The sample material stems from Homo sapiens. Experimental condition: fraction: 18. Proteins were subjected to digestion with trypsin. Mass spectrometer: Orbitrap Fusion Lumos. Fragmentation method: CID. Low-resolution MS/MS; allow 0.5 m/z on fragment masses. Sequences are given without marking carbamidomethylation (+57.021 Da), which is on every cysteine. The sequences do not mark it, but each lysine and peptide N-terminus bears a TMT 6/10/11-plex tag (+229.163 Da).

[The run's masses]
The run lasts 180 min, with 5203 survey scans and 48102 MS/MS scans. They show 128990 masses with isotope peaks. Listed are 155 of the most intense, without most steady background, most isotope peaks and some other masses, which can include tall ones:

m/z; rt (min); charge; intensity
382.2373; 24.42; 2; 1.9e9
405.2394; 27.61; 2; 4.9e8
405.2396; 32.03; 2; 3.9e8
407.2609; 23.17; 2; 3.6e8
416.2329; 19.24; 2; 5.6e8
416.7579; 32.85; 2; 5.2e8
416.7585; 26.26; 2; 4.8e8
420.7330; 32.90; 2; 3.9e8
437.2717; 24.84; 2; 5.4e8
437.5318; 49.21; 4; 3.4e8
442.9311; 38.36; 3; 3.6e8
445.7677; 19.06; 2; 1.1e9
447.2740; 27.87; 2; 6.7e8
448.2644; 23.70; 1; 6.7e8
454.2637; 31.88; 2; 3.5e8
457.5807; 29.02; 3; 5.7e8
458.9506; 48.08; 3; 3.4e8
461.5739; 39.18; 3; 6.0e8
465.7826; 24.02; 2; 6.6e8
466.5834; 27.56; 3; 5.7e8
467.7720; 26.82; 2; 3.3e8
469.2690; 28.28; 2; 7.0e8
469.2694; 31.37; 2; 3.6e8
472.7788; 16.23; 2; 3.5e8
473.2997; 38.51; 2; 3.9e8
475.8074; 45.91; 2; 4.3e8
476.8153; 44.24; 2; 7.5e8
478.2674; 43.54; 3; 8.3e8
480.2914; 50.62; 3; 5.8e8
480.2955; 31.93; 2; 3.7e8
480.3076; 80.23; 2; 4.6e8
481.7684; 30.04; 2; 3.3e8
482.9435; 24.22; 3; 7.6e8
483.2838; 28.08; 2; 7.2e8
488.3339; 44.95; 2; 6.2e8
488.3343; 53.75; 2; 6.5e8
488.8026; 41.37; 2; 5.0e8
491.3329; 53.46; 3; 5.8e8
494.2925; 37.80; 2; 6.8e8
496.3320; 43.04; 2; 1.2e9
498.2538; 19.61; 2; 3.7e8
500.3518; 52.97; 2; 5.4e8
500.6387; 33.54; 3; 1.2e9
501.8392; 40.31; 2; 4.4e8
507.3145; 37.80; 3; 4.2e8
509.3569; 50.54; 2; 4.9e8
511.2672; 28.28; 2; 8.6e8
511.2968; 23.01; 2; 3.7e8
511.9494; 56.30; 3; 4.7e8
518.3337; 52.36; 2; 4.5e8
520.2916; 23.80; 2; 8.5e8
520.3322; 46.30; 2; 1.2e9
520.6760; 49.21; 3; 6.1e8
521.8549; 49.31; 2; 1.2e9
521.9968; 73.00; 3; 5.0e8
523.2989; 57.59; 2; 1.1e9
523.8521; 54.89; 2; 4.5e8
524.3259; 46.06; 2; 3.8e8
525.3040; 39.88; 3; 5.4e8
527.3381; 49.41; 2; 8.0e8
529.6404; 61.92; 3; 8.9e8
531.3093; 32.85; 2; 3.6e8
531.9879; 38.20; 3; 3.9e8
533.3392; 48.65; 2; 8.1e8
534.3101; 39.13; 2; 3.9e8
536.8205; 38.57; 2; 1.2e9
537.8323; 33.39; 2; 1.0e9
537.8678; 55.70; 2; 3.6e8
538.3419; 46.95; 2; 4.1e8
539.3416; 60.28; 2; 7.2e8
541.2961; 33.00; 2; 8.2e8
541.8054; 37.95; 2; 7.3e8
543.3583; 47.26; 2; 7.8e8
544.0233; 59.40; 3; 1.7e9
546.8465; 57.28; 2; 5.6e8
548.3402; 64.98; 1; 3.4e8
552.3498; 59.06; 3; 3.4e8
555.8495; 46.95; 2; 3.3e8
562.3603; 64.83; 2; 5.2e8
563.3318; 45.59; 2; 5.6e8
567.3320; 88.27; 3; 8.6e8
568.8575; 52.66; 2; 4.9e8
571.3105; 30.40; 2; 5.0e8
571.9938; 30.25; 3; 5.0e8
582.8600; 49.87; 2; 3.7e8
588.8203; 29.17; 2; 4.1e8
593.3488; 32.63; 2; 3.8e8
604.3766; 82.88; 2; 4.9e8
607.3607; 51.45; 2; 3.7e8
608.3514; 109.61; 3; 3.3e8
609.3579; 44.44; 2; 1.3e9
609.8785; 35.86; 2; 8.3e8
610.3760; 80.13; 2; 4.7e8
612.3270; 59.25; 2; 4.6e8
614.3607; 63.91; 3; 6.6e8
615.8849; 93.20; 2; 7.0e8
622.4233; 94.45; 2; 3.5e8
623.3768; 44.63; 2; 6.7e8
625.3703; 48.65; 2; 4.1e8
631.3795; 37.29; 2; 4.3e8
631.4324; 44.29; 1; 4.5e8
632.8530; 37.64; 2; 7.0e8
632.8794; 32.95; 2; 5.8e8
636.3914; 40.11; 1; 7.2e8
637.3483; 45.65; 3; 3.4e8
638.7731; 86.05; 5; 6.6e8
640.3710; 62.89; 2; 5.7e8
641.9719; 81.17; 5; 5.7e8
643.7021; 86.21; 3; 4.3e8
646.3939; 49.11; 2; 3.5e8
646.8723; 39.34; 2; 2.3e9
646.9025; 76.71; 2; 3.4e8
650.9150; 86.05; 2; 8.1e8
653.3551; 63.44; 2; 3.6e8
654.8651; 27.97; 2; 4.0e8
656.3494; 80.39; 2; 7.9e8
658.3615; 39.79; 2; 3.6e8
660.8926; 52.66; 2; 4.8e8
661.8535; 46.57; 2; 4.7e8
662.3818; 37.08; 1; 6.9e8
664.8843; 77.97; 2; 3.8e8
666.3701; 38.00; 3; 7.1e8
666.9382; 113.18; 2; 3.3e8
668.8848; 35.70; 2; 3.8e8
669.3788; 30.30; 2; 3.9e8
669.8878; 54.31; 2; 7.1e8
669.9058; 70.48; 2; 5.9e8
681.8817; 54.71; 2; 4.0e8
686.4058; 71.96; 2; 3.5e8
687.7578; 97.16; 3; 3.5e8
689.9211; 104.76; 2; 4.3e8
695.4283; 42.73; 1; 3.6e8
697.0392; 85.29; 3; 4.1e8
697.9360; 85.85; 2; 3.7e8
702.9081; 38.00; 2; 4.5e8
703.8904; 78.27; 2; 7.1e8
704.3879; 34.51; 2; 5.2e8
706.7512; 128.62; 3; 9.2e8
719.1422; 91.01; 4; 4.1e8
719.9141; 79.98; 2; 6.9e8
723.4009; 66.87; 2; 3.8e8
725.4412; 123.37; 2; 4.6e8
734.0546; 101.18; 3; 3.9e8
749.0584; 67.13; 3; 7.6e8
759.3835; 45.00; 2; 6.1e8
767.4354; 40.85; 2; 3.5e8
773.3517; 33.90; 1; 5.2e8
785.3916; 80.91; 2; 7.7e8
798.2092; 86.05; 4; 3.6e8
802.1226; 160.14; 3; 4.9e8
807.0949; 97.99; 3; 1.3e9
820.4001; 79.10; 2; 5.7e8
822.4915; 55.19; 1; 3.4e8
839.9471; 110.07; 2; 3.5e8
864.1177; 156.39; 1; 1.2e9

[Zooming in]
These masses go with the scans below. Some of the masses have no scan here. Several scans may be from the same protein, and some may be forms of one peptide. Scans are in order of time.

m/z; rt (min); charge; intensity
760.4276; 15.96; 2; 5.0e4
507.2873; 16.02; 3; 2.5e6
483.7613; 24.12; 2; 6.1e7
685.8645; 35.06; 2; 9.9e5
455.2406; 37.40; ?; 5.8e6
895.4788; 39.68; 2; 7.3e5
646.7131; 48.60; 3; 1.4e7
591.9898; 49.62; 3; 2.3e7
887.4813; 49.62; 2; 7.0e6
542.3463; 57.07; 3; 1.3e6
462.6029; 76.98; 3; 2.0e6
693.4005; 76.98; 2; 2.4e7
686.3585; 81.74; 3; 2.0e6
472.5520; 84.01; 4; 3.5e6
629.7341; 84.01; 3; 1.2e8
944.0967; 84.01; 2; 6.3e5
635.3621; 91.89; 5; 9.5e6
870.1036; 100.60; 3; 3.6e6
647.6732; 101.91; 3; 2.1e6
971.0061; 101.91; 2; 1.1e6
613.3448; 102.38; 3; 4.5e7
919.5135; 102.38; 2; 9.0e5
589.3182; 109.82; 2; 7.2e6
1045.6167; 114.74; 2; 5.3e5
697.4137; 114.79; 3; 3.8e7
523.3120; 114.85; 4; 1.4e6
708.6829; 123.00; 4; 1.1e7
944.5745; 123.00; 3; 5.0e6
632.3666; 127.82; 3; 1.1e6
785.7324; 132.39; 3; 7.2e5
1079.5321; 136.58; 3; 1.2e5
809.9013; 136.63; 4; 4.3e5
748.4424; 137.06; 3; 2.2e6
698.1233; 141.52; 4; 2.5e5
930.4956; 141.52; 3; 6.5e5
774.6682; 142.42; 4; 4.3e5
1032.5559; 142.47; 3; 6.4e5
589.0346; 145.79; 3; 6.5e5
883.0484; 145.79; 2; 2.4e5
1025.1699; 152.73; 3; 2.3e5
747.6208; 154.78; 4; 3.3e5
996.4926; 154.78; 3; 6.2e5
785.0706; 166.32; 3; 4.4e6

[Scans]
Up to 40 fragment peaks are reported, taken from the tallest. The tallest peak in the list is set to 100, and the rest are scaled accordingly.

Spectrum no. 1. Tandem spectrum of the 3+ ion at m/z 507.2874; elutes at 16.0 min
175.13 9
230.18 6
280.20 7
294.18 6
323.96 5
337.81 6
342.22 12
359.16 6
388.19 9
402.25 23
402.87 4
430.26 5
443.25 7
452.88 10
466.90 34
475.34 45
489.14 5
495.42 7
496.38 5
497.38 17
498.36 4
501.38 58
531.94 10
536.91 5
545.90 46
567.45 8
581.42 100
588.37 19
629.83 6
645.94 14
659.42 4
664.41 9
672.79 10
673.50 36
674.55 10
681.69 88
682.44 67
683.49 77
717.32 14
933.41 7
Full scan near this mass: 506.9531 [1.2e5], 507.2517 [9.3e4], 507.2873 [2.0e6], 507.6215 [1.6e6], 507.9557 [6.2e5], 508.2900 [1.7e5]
Best match: KSEESAAPSR (0.99)
From: Tyrosine-protein kinase ABL2 (ABL2, P42684)
Fragment assignments: 175.13 y1, 430.26 y4, 588.37 y6, 717.32 y7, 933.41 y9, 294.18 b1^2, 337.81 b2^2, 402.25 b3^2, 466.90 b4^2, 545.90 b6^2, 581.42 b7^2, 629.83 b8^2, 673.50 b9^2, 342.22 y3-NH3, 536.91 b6-H2O^2, 664.41 b9-H2O^2

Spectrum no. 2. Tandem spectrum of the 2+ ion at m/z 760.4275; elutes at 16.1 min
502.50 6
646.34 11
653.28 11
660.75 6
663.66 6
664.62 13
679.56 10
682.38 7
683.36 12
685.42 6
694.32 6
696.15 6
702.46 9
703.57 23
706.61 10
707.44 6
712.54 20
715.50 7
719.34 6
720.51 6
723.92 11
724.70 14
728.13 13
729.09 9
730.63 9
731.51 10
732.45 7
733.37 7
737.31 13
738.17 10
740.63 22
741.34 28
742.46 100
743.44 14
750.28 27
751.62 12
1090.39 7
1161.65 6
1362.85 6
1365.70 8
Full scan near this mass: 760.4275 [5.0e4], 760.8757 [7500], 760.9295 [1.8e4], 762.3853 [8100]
Best match: KSEESAAPSR (0.60)
From: Tyrosine-protein kinase ABL2 (ABL2, P42684), if the peptide is right
Fragment assignments: 1090.39 b6, 1161.65 b7, 646.34 a2, 751.62 p-H2O^2

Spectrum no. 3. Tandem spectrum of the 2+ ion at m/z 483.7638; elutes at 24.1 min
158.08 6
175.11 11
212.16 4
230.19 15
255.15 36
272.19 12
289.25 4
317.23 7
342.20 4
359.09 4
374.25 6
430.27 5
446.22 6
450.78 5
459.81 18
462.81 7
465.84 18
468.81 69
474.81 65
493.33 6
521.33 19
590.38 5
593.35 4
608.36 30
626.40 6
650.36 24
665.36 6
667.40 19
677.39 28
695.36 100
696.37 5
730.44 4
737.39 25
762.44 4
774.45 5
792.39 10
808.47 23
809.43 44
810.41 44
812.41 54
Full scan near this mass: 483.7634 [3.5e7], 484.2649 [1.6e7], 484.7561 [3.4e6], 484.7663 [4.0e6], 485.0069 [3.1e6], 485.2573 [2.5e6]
Best match: SGFSSPR (0.99)
From: Junctional adhesion molecule A (F11R, Q9Y624)
Fragment assignments: 175.11 y1, 272.19 y2, 359.09 y3, 446.22 y4, 593.35 y5, 650.36 y6, 317.23 b1, 374.25 b2, 521.33 b3, 608.36 b4, 695.36 b5, 792.39 b6, 158.08 y1-NH3, 255.15 y2-NH3, 342.20 y3-NH3, 590.38 b4-H2O, 677.39 b5-H2O, 774.45 b6-H2O, 289.25 a1, 493.33 a3, 667.40 a5, 474.81 p-H2O^2, 696.37 b5 iso1

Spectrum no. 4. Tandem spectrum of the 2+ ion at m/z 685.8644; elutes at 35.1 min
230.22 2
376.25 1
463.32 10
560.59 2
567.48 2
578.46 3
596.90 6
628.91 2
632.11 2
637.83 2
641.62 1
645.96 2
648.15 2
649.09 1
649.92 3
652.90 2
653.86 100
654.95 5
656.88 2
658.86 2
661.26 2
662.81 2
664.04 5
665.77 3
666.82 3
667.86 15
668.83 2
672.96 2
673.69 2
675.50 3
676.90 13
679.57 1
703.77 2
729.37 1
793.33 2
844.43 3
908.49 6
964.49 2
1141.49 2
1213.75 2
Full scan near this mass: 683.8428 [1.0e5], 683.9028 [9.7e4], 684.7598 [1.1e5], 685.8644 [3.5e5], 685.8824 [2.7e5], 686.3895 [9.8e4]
Best match: LSM[Oxidation]TDDSK (0.90)
From: Dual E2 ubiquitin-conjugating enzyme/E3 ubiquitin-protein ligase BIRC6 (BIRC6, Q9NR09)
Fragment assignments: 463.32 y2, 578.46 y3, 908.49 b6, 675.50 y4-H2O, 676.90 p-H2O^2

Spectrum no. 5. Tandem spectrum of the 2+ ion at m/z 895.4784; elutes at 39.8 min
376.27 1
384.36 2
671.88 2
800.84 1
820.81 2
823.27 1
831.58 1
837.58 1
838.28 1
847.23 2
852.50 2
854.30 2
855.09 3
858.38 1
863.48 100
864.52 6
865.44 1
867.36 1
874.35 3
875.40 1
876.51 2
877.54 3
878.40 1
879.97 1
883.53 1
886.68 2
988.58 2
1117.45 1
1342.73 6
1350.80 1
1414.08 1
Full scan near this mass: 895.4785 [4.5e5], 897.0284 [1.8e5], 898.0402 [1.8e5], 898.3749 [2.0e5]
Best match: M[Oxidation]APQENQLQEK (0.90)
From: DNA repair protein XRCC4 (XRCC4, Q13426)
Fragment assignments: 874.35 y5, 1342.73 y9, 875.40 y5 iso1

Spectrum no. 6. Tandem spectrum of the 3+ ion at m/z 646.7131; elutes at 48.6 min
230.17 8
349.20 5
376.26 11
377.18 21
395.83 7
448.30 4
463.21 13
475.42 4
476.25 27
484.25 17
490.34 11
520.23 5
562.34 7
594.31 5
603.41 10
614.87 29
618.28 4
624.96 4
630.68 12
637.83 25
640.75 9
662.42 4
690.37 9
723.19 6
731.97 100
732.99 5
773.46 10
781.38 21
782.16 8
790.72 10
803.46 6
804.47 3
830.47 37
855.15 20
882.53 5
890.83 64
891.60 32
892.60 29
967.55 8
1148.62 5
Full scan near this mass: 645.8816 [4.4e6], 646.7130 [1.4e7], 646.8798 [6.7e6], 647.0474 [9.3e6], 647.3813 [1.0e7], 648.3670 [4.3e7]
Best match: FVPGSSQSEGKK (0.99)
From: Leucine zipper protein 1 (LUZP1, Q86V48)
Fragment assignments: 376.26 y1, 790.72 y3, 395.83 y3^2, 731.97 y10^2, 781.38 y11^2, 377.18 b1, 476.25 b2, 804.47 b6, 1148.62 b9, 603.41 b10^2, 594.31 b10-H2O^2, 349.20 a1, 448.30 a2, 640.75 p-H2O^3

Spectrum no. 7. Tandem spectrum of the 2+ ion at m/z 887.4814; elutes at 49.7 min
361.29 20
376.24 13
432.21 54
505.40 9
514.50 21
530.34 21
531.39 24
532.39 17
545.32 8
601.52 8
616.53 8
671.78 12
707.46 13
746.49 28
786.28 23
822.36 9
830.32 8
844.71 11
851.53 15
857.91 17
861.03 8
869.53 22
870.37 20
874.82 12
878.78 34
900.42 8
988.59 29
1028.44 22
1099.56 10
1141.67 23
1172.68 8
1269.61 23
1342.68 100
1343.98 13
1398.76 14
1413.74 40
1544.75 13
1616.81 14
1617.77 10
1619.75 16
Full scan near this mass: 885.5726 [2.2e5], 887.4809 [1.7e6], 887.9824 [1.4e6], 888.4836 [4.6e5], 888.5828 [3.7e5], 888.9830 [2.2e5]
Best match: MAPQENQLQEK (0.99)
From: DNA repair protein XRCC4 (XRCC4, Q13426)
Fragment assignments: 376.24 y1, 505.40 y2, 746.49 y4, 988.59 y6, 1342.68 y9, 671.78 y9^2, 1413.74 y10, 707.46 y10^2, 361.29 b1, 432.21 b2, 786.28 b5, 900.42 b6, 1028.44 b7, 1141.67 b8, 1269.61 b9, 1398.76 b10, 1099.56 y7-H2O, 878.78 p-H2O^2

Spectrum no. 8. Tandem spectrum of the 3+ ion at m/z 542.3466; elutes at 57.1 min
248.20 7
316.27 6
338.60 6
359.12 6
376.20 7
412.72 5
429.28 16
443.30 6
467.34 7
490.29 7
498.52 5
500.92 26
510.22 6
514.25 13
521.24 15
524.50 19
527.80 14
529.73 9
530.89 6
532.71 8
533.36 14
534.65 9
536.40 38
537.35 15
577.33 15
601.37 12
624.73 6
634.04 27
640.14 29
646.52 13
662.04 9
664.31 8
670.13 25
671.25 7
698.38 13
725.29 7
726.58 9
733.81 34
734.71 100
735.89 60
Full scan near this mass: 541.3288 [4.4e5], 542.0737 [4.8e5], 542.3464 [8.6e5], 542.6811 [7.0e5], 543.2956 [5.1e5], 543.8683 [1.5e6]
Best match: ELGYTVKK (0.98)
From: Alpha-2-macroglobulin receptor-associated protein (LRPAP1, P30533)
Fragment assignments: 376.20 y1, 733.81 y2, 467.34 y4^2, 577.33 y6^2, 634.04 y7^2, 359.12 b1, 536.40 p-H2O^3

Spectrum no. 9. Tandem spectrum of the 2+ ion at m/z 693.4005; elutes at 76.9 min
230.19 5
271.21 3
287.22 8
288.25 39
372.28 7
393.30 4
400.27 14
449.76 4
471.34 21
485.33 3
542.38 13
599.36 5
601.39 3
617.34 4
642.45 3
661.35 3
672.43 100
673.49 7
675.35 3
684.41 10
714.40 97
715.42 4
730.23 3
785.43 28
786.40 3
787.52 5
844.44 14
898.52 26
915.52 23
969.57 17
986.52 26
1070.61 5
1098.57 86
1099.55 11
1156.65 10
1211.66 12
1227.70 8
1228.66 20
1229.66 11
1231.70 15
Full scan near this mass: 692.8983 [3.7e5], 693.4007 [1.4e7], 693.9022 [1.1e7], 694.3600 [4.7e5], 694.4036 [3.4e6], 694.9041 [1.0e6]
Best match: GLAAGDAIAEIR (0.99)
From: Dual specificity protein phosphatase 23 (DUSP23, Q9BVJ7)
Fragment assignments: 288.25 y2, 601.39 y5, 672.43 y6, 787.52 y7, 844.44 y8, 915.52 y9, 986.52 y10, 287.22 b1, 400.27 b2, 471.34 b3, 542.38 b4, 599.36 b5, 714.40 b6, 785.43 b7, 898.52 b8, 969.57 b9, 1098.57 b10, 1211.66 b11, 271.21 y2-NH3, 372.28 a2, 1070.61 a10, 684.41 p-H2O^2, 673.49 y6 iso1, 715.42 b6 iso1, 786.40 b7 iso1

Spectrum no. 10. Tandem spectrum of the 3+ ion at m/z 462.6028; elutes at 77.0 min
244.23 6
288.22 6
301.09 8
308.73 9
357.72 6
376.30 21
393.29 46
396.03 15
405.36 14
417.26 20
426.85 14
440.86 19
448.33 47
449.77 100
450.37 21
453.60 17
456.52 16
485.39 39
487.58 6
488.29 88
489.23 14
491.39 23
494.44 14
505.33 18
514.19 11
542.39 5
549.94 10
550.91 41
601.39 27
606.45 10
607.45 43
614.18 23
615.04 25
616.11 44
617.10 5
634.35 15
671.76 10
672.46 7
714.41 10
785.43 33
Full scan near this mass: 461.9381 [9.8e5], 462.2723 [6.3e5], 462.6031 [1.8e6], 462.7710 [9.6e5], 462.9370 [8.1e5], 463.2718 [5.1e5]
Same neutral mass as scan 9, at another charge and at about the same time. Recurring here: that scan's b4, b6, b7, y2, y5 and y6.
Best match: GLAAGDAIAEIR (0.99)
From: Dual specificity protein phosphatase 23 (DUSP23, Q9BVJ7)
Fragment assignments: 288.22 y2, 417.26 y3, 488.29 y4, 601.39 y5, 301.09 y5^2, 672.46 y6, 542.39 b4, 714.41 b6, 357.72 b6^2, 785.43 b7, 393.29 b7^2, 449.77 b8^2, 485.39 b9^2, 549.94 b10^2, 606.45 b11^2, 440.86 b8-H2O^2, 489.23 y4 iso1

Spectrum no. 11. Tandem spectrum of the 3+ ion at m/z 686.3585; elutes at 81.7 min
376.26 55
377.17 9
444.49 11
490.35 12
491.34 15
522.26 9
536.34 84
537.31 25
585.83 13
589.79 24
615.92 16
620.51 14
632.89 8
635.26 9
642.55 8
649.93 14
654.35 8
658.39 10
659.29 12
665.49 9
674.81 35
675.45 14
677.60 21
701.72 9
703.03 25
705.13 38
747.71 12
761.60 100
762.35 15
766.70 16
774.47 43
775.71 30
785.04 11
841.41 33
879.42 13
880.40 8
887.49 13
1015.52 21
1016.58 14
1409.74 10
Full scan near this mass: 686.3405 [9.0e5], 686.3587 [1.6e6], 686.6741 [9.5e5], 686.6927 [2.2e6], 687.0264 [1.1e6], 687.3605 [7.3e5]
Best match: AGDTTVLQYDDICK (0.99)
From: Methionine aminopeptidase 2 (METAP2, P50579)
Fragment assignments: 376.26 y1, 536.34 y2, 879.42 y5, 585.83 y7^2, 642.55 y8^2, 675.45 b5, 774.47 b6, 887.49 b7, 444.49 b7^2, 1015.52 b8, 589.79 b9^2, 705.13 b11^2, 761.60 b12^2, 841.41 b13^2, 377.17 y1 iso1, 537.31 y2 iso1, 880.40 y5 iso1, 1016.58 b8 iso1

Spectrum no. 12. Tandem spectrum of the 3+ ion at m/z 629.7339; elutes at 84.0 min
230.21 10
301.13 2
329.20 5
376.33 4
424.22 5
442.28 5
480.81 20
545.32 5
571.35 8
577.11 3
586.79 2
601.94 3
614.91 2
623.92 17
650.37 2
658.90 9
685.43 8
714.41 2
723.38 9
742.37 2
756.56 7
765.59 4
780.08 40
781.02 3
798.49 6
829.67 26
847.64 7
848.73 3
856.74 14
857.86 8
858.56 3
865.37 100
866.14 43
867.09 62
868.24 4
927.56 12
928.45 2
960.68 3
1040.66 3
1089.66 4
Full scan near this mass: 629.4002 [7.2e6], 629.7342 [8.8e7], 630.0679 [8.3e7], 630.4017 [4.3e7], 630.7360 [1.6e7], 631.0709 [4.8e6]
Best match: VLENIELNKK (0.99)
From: Eukaryotic translation initiation factor 3 subunit L (EIF3L, Q9Y262)
Fragment assignments: 376.33 y1, 847.64 y3, 960.68 y4, 480.81 y4^2, 1089.66 y5, 545.32 y5^2, 601.94 y6^2, 658.90 y7^2, 723.38 y8^2, 780.08 y9^2, 329.20 b1, 442.28 b2, 571.35 b3, 685.43 b4, 798.49 b5, 927.56 b6, 1040.66 b7, 756.56 b9^2, 829.67 y3-H2O, 714.41 y8-H2O^2, 623.92 p-H2O^3, 848.73 y3 iso1, 928.45 b6 iso1

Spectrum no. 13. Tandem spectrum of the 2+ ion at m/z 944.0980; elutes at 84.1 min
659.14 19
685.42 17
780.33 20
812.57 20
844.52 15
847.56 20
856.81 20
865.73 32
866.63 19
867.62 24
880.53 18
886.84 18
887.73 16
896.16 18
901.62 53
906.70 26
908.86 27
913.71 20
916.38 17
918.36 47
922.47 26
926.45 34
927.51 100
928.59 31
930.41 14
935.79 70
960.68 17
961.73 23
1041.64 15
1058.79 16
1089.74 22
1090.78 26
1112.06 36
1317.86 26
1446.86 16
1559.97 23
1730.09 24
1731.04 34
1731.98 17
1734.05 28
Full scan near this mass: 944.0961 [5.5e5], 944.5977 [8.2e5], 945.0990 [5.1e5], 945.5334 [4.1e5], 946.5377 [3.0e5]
The same neutral mass as scan 12, at another charge and at about the same time. The peaks in common include scan 12's b4, b6, y3, y4, y5 and y7^2.
Best match: VLENIELNKK (0.99)
From: Eukaryotic translation initiation factor 3 subunit L (EIF3L, Q9Y262)
Fragment assignments: 847.56 y3, 960.68 y4, 1089.74 y5, 659.14 y7^2, 685.42 b4, 927.51 b6, 780.33 b5-H2O or y9^2, 928.59 b6 iso1

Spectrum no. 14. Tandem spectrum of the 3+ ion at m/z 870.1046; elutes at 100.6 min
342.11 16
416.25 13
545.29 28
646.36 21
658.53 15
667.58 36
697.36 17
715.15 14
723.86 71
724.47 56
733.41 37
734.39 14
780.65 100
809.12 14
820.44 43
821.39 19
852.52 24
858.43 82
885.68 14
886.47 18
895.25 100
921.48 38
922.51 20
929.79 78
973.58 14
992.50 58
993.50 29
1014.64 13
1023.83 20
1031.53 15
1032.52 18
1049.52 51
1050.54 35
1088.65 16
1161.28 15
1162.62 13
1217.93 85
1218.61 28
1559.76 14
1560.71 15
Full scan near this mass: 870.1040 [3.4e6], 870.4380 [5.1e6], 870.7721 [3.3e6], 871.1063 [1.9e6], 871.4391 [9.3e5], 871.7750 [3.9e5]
Best match: MLSETSNPEDLIQTSSTEQLR (0.99)
From: Dual E2 ubiquitin-conjugating enzyme/E3 ubiquitin-protein ligase BIRC6 (BIRC6, Q9NR09)
Fragment assignments: 416.25 y3, 545.29 y4, 646.36 y5, 733.41 y6, 820.44 y7, 921.48 y8, 1049.52 y9, 1162.62 y10, 809.12 y14^2, 992.50 b7, 1218.61 b9, 667.58 b10^2, 723.86 b11^2, 1559.76 b12, 780.65 b12^2, 895.25 b14^2, 1161.28 b19^2, 1217.93 b20^2, 1031.53 y9-H2O, 658.53 b10-H2O^2, 715.15 b11-H2O^2, 929.79 b15-H2O^2, 1032.52 b17^2 or y9-NH3, 734.39 y6 iso1, 821.39 y7 iso1, 922.51 y8 iso1, 993.50 b7 iso1, 1050.54 y9 iso1, 1560.71 b12 iso1

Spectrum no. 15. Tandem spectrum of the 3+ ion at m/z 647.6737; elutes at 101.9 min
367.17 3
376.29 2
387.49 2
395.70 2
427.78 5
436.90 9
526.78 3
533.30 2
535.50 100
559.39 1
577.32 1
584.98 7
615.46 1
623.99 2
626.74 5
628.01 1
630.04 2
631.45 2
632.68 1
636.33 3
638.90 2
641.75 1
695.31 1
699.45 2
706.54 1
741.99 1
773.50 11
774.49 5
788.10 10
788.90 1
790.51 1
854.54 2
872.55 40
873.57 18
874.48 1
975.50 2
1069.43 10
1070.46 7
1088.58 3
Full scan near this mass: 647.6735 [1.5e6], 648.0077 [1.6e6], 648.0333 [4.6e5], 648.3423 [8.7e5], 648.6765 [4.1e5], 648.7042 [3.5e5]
Best match: FLSPVVPNYDNVHPN (0.90)
From: Eukaryotic translation initiation factor 3 subunit L (EIF3L, Q9Y262)
Fragment assignments: 367.17 y3, 1069.43 y9, 535.50 y9^2, 584.98 y10^2, 773.50 b5, 872.55 b6, 436.90 b6^2, 623.99 b9^2, 788.10 b12^2, 854.54 b6-H2O, 774.49 b5 iso1, 873.57 b6 iso1, 1070.46 y9 iso1

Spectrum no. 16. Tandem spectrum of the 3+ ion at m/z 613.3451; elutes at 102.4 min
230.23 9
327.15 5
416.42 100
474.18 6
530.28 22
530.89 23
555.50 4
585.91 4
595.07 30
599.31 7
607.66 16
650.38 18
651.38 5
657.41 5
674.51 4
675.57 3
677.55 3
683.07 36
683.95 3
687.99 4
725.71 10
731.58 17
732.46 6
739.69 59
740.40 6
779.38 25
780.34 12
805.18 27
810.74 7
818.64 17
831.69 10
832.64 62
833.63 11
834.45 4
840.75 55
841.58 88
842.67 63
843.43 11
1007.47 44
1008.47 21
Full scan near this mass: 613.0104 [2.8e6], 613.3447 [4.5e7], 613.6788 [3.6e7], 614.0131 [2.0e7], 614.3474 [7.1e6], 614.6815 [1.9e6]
Best match: FSGEELDKLWR (0.99)
From: Alpha-2-macroglobulin receptor-associated protein (LRPAP1, P30533)
Fragment assignments: 831.69 y4, 416.42 y4^2, 530.28 y6^2, 595.07 y7^2, 687.99 y9^2, 731.58 y10^2, 650.38 b4, 779.38 b5, 1007.47 b7, 683.07 b8^2, 739.69 b9^2, 832.64 b10^2, 585.91 y7-H2O^2, 607.66 p-H2O^3, 651.38 b4 iso1, 780.34 b5 iso1, 1008.47 b7 iso1

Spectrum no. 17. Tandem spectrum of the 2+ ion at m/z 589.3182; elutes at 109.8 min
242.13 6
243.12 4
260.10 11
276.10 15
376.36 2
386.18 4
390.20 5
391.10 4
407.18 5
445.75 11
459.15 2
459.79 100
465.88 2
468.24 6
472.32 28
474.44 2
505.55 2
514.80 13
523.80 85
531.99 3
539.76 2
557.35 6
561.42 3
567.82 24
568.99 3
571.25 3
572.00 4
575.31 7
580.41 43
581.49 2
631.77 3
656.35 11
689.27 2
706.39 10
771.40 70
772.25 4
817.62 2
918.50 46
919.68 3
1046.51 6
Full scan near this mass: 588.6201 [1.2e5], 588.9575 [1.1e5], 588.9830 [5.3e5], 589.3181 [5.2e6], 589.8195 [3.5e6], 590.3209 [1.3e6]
Best match: ELPSDFQL (0.99)
From: Dual E2 ubiquitin-conjugating enzyme/E3 ubiquitin-protein ligase BIRC6 (BIRC6, Q9NR09)
Fragment assignments: 260.10 y2, 407.18 y3, 706.39 y6, 472.32 b2, 656.35 b4, 771.40 b5, 918.50 b6, 1046.51 b7, 242.13 y2-H2O, 390.20 y3-NH3, 689.27 y6-NH3, 580.41 p-H2O^2, 772.25 b5 iso1, 919.68 b6 iso1

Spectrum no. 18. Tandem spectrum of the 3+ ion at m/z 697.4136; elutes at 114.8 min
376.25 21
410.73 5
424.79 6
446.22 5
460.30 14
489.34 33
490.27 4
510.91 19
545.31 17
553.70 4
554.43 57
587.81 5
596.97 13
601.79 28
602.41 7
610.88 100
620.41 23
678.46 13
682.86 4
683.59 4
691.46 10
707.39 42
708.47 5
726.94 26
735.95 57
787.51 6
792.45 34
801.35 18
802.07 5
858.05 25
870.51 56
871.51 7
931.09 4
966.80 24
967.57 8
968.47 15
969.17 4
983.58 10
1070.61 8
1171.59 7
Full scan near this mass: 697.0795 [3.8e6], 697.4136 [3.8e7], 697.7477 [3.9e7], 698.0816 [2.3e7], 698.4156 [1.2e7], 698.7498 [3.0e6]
Best match: KNFATSLYSMIK (0.99)
From: Annexin A5 (ANXA5, P08758)
Fragment assignments: 376.25 y1, 489.34 y2, 620.41 y3, 707.39 y4, 870.51 y5, 983.58 y6, 1070.61 y7, 1171.59 y8, 424.79 b3^2, 460.30 b4^2, 510.91 b5^2, 554.43 b6^2, 610.88 b7^2, 735.95 b9^2, 801.35 b10^2, 858.05 b11^2, 545.31 b6-H2O^2, 601.79 b7-H2O^2, 726.94 b9-H2O^2, 792.45 b10-H2O^2, 691.46 p-H2O^3, 490.27 y2 iso1, 708.47 y4 iso1, 871.51 y5 iso1

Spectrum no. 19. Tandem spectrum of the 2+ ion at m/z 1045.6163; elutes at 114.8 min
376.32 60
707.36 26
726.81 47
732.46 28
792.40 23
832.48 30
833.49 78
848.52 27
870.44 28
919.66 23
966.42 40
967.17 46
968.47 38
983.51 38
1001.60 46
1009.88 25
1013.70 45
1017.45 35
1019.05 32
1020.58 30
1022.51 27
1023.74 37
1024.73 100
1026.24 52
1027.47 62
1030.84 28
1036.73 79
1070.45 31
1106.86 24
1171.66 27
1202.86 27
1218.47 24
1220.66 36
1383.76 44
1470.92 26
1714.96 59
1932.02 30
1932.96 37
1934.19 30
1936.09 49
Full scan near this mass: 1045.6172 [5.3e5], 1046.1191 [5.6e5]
Same neutral mass as scan 18, at another charge and at about the same time. Shared peaks include that scan's y1, y4, y5, y6, y7 and y8.
Best match: KNFATSLYSMIK (0.99)
From: Annexin A5 (ANXA5, P08758)
Fragment assignments: 376.32 y1, 707.36 y4, 870.44 y5, 983.51 y6, 1070.45 y7, 1171.66 y8, 848.52 b3, 919.66 b4, 1020.58 b5, 1220.66 b7, 1383.76 b8, 1470.92 b9, 1714.96 b11, 792.40 b10-H2O^2, 1036.73 p-H2O^2

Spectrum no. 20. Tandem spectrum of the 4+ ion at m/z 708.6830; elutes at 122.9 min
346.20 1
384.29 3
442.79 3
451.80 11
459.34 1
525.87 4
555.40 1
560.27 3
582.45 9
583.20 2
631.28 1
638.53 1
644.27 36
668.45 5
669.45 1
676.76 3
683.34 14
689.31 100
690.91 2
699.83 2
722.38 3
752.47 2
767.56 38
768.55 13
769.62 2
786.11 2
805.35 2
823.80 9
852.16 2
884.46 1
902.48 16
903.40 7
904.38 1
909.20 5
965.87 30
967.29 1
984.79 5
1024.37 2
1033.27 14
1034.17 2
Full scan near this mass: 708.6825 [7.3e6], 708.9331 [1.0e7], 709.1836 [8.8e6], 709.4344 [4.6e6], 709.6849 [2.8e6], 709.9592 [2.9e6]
Best match: LIVLVPPSKPTVNIPSSATIGNR (0.99)
From: Junctional adhesion molecule A (F11R, Q9Y624)
Fragment assignments: 560.27 y5, 902.48 y9, 451.80 y9^2, 984.79 y17^2, 1033.27 y18^2, 689.31 y18^3, 722.38 y19^3, 668.45 b4, 767.56 b5, 909.20 b13^2, 965.87 b14^2, 669.45 b4 iso1, 768.55 b5 iso1, 903.40 y9 iso1

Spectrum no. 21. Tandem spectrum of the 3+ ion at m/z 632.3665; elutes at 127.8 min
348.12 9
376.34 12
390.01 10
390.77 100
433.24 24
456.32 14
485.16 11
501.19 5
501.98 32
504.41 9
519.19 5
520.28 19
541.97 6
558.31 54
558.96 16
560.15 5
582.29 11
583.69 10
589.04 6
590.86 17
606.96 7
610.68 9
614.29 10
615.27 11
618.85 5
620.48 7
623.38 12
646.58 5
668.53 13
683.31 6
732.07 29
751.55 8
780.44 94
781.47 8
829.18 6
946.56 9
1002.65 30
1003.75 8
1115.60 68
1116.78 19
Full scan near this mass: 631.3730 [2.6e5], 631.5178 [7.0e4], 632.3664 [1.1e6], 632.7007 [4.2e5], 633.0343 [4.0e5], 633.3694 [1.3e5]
Best match: PLVVFCGLPYSGK (0.99)
From: Protein KTI12 homolog (KTI12, Q96EK9)
Fragment assignments: 376.34 y1, 433.24 y2, 520.28 y3, 683.31 y4, 780.44 y5, 390.77 y5^2, 1002.65 b7, 501.98 b7^2, 1115.60 b8, 558.31 b8^2, 606.96 b9^2, 732.07 b11^2, 751.55 b12-H2O^2, 781.47 y5 iso1, 1003.75 b7 iso1, 1116.78 b8 iso1

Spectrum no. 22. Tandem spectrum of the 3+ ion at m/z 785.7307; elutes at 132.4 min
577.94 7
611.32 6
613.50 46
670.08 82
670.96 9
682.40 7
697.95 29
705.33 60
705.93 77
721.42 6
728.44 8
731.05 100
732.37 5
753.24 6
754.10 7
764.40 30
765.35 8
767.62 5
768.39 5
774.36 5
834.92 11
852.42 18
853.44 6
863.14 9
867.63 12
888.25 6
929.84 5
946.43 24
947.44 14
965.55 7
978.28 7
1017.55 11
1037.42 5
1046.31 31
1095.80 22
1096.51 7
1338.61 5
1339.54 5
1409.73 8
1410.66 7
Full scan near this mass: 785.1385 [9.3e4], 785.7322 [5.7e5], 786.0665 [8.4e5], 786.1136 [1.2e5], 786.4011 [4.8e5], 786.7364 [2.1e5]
Best match: NTPWPEAEAIAPQVGNDAVF (0.60)
From: Eukaryotic translation initiation factor 3 subunit L (EIF3L, Q9Y262), if the peptide is right
Fragment assignments: 721.42 y7, 946.43 y9, 1017.55 y10, 728.44 b4, 613.50 b9^2, 1338.61 b10, 670.08 b10^2, 1409.73 b11, 705.33 b11^2, 754.10 b12^2, 867.63 b14^2, 1046.31 b18^2, 1095.80 b19^2, 947.44 y9 iso1, 1410.66 b11 iso1

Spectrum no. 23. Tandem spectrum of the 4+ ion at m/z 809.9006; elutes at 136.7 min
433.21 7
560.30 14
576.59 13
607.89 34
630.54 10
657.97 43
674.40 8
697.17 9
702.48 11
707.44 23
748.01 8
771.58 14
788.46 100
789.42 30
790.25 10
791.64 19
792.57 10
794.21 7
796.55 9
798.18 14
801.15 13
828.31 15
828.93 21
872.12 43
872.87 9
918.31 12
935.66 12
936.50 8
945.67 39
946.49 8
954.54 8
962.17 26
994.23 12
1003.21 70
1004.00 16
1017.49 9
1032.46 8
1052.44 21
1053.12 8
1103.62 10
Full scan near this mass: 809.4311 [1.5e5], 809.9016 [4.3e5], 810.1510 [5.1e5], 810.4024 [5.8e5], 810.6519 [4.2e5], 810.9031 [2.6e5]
Best match: CLDGIPFTVDFSNQVYCVTDYHK (0.99)
From: LIM domain-containing protein ajuba (AJUBA, Q96IF1)
Fragment assignments: 576.59 y7^2, 657.97 y8^2, 707.44 y9^2, 771.58 y10^2, 828.31 y11^2, 872.12 y12^2, 945.67 y13^2, 1003.21 y14^2, 1052.44 y15^2, 788.46 b5, 1032.46 b7, 674.40 b10^2, 748.01 b11^2, 962.17 b15^2, 791.64 b12^2 or y4, 789.42 b5 iso1

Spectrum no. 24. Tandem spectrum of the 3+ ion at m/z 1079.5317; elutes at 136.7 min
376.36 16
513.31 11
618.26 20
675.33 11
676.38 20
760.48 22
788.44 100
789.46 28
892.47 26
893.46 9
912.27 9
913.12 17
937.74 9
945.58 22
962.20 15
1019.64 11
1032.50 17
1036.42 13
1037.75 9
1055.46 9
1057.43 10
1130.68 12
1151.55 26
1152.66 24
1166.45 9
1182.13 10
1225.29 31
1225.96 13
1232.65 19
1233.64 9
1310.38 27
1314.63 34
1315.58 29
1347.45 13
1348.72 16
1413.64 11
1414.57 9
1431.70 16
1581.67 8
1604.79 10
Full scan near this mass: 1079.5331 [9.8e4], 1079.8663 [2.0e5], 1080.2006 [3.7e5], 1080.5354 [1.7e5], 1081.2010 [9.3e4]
The same neutral mass as scan 23, in a different charge state and at about the same time. Recurring here: scan 23's b5, b7, b15^2 and y13^2.
Best match: CLDGIPFTVDFSNQVYCVTDYHK (0.99)
From: LIM domain-containing protein ajuba (AJUBA, Q96IF1)
Fragment assignments: 376.36 y1, 513.31 y2, 676.38 y3, 892.47 y5, 1151.55 y7, 1314.63 y8, 1413.64 y9, 945.58 y13^2, 1225.29 y18^2, 1310.38 y20^2, 618.26 b3, 675.33 b4, 788.44 b5, 1032.50 b7, 1232.65 b9, 1581.67 b12, 962.20 b15^2, 912.27 y21^3 or b14^2, 789.46 b5 iso1, 893.46 y5 iso1, 1233.64 b9 iso1, 1315.58 y8 iso1, 1414.57 y9 iso1

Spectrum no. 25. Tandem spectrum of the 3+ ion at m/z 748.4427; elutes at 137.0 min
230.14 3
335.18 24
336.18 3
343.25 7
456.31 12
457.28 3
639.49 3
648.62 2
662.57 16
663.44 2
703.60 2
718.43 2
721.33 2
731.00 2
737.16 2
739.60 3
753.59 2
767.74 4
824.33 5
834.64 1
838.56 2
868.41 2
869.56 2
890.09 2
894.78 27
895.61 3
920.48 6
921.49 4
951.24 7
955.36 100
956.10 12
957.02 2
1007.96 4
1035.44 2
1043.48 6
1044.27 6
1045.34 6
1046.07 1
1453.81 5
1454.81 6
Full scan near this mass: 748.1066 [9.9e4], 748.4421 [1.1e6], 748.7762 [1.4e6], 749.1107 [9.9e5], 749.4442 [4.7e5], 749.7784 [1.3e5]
Best match: LIPWVQKPIIFDCR (0.99)
From: Prohibitin 1 (PHB1, P35232)
Fragment assignments: 335.18 y2, 920.48 y7, 639.49 y8^2, 703.60 y9^2, 894.78 y12^2, 951.24 y13^2, 343.25 b1, 456.31 b2, 739.60 b4, 838.56 b5, 662.57 b7^2, 767.74 b9^2, 824.33 b10^2, 955.36 b12^2, 457.28 b2 iso1, 921.49 y7 iso1

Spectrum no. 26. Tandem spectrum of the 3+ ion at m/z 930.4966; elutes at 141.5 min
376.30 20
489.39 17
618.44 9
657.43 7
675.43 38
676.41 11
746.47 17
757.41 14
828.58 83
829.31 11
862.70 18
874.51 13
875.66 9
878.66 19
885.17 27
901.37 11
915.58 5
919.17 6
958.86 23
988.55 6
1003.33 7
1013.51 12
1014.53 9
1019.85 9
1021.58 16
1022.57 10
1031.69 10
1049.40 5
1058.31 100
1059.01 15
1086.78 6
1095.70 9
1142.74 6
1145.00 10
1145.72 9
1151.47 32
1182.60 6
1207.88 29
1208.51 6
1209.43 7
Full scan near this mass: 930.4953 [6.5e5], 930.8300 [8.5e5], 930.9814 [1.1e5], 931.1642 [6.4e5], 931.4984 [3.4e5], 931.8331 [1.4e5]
Best match: AGIDEAQVEQDAQALFQAGELK (0.90)
From: Annexin A5 (ANXA5, P08758)
Fragment assignments: 376.30 y1, 489.39 y2, 618.44 y3, 675.43 y4, 746.47 y5, 874.51 y6, 1021.58 y7, 1013.51 b8, 828.58 b14^2, 885.17 b15^2, 958.86 b16^2, 1058.31 b18^2, 1086.78 b19^2, 1151.47 b20^2, 657.43 y4-H2O, 1207.88 b21^2 or y20-H2O^2, 676.41 y4 iso1, 875.66 y6 iso1, 1014.53 b8 iso1

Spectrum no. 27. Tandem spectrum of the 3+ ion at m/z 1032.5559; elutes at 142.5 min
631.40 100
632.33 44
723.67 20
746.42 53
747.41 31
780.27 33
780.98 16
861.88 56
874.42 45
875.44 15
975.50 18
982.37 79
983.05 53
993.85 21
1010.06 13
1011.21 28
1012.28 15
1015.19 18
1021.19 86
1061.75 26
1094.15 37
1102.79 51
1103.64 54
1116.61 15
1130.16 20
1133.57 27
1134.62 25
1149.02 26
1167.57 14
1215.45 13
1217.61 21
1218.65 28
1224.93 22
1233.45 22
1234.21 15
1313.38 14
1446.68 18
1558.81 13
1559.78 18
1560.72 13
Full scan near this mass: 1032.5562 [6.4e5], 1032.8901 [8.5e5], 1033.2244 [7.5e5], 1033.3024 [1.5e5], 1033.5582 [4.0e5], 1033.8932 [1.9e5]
Best match: LNGLSSDSTIDILYQLGTTQDPGTK (0.90)
From: Dual E2 ubiquitin-conjugating enzyme/E3 ubiquitin-protein ligase BIRC6 (BIRC6, Q9NR09)
Fragment assignments: 631.40 y4, 746.42 y5, 874.42 y6, 975.50 y7, 1133.57 y9, 1217.61 b10, 723.67 b12^2, 1558.81 b13, 780.27 b13^2, 861.88 b14^2, 982.37 b16^2, 1233.45 b21^2, 1116.61 y9-NH3, 1102.79 b19-H2O^2, 632.33 y4 iso1, 747.41 y5 iso1, 875.44 y6 iso1

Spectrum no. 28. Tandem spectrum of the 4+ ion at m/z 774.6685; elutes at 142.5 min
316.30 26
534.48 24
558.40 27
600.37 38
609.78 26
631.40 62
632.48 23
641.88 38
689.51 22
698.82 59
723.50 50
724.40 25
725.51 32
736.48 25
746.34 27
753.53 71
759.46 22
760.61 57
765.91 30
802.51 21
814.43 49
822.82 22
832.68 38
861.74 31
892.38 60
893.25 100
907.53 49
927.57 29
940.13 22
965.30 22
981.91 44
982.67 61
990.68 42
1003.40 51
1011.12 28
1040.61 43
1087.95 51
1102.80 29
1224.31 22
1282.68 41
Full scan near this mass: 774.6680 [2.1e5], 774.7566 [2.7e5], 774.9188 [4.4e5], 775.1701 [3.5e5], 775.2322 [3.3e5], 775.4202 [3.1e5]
Same neutral mass as scan 27, in a different charge state and at about the same time. The peaks in common include scan 27's b12^2, b14^2, b16^2, y4 and y5.
Best match: LNGLSSDSTIDILYQLGTTQDPGTK (0.60)
From: Dual E2 ubiquitin-conjugating enzyme/E3 ubiquitin-protein ligase BIRC6 (BIRC6, Q9NR09), if the peptide is right
Fragment assignments: 534.48 y3, 631.40 y4, 316.30 y4^2, 746.34 y5, 940.13 y15^2, 1003.40 b8, 723.50 b12^2, 861.74 b14^2, 981.91 b16^2, 1102.80 b19-H2O^2, 1224.31 b21-H2O^2, 632.48 y4 iso1

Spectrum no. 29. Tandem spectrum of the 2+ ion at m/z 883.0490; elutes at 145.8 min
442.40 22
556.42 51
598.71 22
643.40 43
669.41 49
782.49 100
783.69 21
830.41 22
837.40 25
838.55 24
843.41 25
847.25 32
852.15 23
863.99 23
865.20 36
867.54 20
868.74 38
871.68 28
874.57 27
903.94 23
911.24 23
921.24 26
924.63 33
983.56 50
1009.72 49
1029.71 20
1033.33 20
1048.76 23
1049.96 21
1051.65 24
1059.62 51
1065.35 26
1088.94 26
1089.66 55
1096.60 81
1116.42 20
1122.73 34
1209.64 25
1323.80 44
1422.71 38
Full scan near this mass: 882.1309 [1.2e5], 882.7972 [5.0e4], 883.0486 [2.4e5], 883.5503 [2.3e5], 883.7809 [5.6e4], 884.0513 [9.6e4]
Best match: LVNILVQLPLSGNR (0.99)
From: Dual E2 ubiquitin-conjugating enzyme/E3 ubiquitin-protein ligase BIRC6 (BIRC6, Q9NR09)
Fragment assignments: 643.40 y6, 983.56 y9, 1096.60 y10, 1209.64 y11, 1323.80 y12, 1422.71 y13, 442.40 b2, 556.42 b3, 669.41 b4, 782.49 b5, 1009.72 b7, 1122.73 b8, 867.54 y8-NH3, 783.69 b5 iso1

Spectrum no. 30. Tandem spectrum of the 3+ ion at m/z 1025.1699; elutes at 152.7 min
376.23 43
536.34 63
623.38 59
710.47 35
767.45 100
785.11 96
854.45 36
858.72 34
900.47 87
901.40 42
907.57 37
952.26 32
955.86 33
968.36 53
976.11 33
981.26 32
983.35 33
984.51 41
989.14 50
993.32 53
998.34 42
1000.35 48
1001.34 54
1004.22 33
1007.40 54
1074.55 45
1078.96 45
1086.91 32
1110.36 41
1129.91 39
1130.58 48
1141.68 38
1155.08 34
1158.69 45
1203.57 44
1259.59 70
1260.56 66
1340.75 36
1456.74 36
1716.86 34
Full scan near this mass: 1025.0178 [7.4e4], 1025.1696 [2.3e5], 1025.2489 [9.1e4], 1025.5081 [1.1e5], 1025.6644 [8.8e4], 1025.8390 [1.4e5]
Best match: YGLYSSPFDPVLFDLEM[Oxidation]SGSSCK (0.99)
From: Dual E2 ubiquitin-conjugating enzyme/E3 ubiquitin-protein ligase BIRC6 (BIRC6, Q9NR09)
Fragment assignments: 376.23 y1, 536.34 y2, 623.38 y3, 710.47 y4, 767.45 y5, 854.45 y6, 1001.34 y7, 1130.58 y8, 900.47 b6, 1259.59 b9, 785.11 b12^2, 858.72 b13^2, 1110.36 b17^2, 901.40 b6 iso1, 1260.56 b9 iso1

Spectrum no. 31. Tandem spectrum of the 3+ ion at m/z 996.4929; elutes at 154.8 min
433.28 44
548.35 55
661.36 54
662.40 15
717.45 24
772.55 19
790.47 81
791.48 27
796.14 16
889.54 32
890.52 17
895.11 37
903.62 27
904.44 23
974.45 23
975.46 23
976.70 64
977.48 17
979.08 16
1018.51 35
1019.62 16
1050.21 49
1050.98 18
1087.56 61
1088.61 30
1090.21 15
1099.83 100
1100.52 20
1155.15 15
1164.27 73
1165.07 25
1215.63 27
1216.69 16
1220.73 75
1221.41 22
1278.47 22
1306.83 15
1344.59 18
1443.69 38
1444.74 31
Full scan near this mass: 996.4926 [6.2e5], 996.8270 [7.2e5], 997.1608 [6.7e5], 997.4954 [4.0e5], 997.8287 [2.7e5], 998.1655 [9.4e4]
Best match: LCDVGEAIQEVM[Oxidation]ESYEVEIDGK (0.99)
From: Methionine aminopeptidase 2 (METAP2, P50579)
Fragment assignments: 433.28 y2, 548.35 y3, 661.36 y4, 790.47 y5, 889.54 y6, 1018.51 y7, 717.45 b4, 974.45 b7, 1087.56 b8, 1215.63 b9, 1344.59 b10, 1443.69 b11, 796.14 b12^2, 1050.21 b16^2, 1099.83 b17^2, 1164.27 b18^2, 1220.73 b19^2, 1278.47 b20^2, 1306.83 b21^2, 895.11 b14-H2O^2, 976.70 b15-H2O^2, 1155.15 b18-H2O^2, 662.40 y4 iso1, 791.48 y5 iso1, 890.52 y6 iso1, 1019.62 y7 iso1, 1088.61 b8 iso1, 1216.69 b9 iso1, 1444.74 b11 iso1

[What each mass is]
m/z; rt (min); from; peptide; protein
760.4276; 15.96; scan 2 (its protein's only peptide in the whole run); KSEESAAPSR (uncertain); ABL2, if the peptide is right (rests on one peptide)
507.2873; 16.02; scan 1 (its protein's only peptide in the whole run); KSEESAAPSR; ABL2 (rests on one peptide)
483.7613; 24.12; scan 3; SGFSSPR; F11R
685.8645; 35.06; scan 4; LSM[Oxidation]TDDSK; BIRC6
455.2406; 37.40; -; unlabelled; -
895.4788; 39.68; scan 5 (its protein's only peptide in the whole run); M[Oxidation]APQENQLQEK; XRCC4 (rests on one peptide)
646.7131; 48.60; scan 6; FVPGSSQSEGKK; LUZP1
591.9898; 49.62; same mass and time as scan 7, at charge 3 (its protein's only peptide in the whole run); MAPQENQLQEK; XRCC4 (rests on one peptide)
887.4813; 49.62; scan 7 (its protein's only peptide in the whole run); MAPQENQLQEK; XRCC4 (rests on one peptide)
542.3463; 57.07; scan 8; ELGYTVKK; LRPAP1
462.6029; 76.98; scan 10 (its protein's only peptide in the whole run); GLAAGDAIAEIR; DUSP23 (rests on one peptide)
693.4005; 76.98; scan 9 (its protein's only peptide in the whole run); GLAAGDAIAEIR; DUSP23 (rests on one peptide)
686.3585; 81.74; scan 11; AGDTTVLQYDDICK; METAP2
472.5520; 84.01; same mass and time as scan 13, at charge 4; VLENIELNKK; EIF3L
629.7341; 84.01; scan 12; VLENIELNKK; EIF3L
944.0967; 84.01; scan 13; VLENIELNKK; EIF3L
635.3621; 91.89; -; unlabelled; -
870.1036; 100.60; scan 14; MLSETSNPEDLIQTSSTEQLR; BIRC6
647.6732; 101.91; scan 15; FLSPVVPNYDNVHPN; EIF3L
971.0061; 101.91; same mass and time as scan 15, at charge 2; FLSPVVPNYDNVHPN; EIF3L
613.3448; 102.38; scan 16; FSGEELDKLWR; LRPAP1
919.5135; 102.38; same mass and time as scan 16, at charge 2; FSGEELDKLWR; LRPAP1
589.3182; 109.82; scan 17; ELPSDFQL; BIRC6
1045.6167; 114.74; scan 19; KNFATSLYSMIK; ANXA5
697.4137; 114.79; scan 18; KNFATSLYSMIK; ANXA5
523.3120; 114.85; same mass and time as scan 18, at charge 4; KNFATSLYSMIK; ANXA5
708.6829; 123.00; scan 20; LIVLVPPSKPTVNIPSSATIGNR; F11R
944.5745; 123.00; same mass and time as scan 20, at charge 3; LIVLVPPSKPTVNIPSSATIGNR; F11R
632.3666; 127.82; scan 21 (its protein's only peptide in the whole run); PLVVFCGLPYSGK; KTI12 (rests on one peptide)
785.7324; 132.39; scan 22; NTPWPEAEAIAPQVGNDAVF (uncertain); EIF3L, if the peptide is right
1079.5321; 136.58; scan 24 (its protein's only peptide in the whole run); CLDGIPFTVDFSNQVYCVTDYHK; AJUBA (rests on one peptide)
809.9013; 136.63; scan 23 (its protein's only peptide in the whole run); CLDGIPFTVDFSNQVYCVTDYHK; AJUBA (rests on one peptide)
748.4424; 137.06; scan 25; LIPWVQKPIIFDCR; PHB1
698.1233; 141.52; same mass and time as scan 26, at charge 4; AGIDEAQVEQDAQALFQAGELK; ANXA5
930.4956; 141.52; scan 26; AGIDEAQVEQDAQALFQAGELK; ANXA5
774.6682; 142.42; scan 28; LNGLSSDSTIDILYQLGTTQDPGTK (uncertain); BIRC6, if the peptide is right
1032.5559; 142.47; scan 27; LNGLSSDSTIDILYQLGTTQDPGTK; BIRC6
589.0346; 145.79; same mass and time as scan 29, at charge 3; LVNILVQLPLSGNR; BIRC6
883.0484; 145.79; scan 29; LVNILVQLPLSGNR; BIRC6
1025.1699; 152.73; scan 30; YGLYSSPFDPVLFDLEM[Oxidation]SGSSCK; BIRC6
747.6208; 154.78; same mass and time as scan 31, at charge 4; LCDVGEAIQEVM[Oxidation]ESYEVEIDGK; METAP2
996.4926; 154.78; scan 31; LCDVGEAIQEVM[Oxidation]ESYEVEIDGK; METAP2
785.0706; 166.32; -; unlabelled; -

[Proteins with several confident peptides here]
- Scans 3 and 20: 2 peptides of Junctional adhesion molecule A (F11R, Q9Y624). These scans cover residues 53-59 and 126-148 of its 299 residues.
- Scans 4, 14, 17, 27, 29 and 30: 6 peptides of Dual E2 ubiquitin-conjugating enzyme/E3 ubiquitin-protein ligase BIRC6 (BIRC6, Q9NR09). These scans cover residues 1496-1518, 2004-2024, 2925-2938, 3423-3447, 3577-3584 and 4850-4857 of its 4857 residues. Scan 28 may belong here too.
- Scans 8 and 16: 2 peptides of Alpha-2-macroglobulin receptor-associated protein (LRPAP1, P30533). These scans cover residues 164-174 and 333-340 of its 357 residues.
- Scans 11 and 31: 2 peptides of Methionine aminopeptidase 2 (METAP2, P50579). These scans cover residues 236-249 and 297-318 of its 478 residues.
- Scans 12, 13 and 15: 2 peptides of Eukaryotic translation initiation factor 3 subunit L (EIF3L, Q9Y262). These scans cover residues 293-302 and 420-434 of its 564 residues. Scan 22 may belong here too.
- Scans 18, 19 and 26: 2 peptides of Annexin A5 (ANXA5, P08758). These scans cover residues 165-186 and 290-301 of its 320 residues.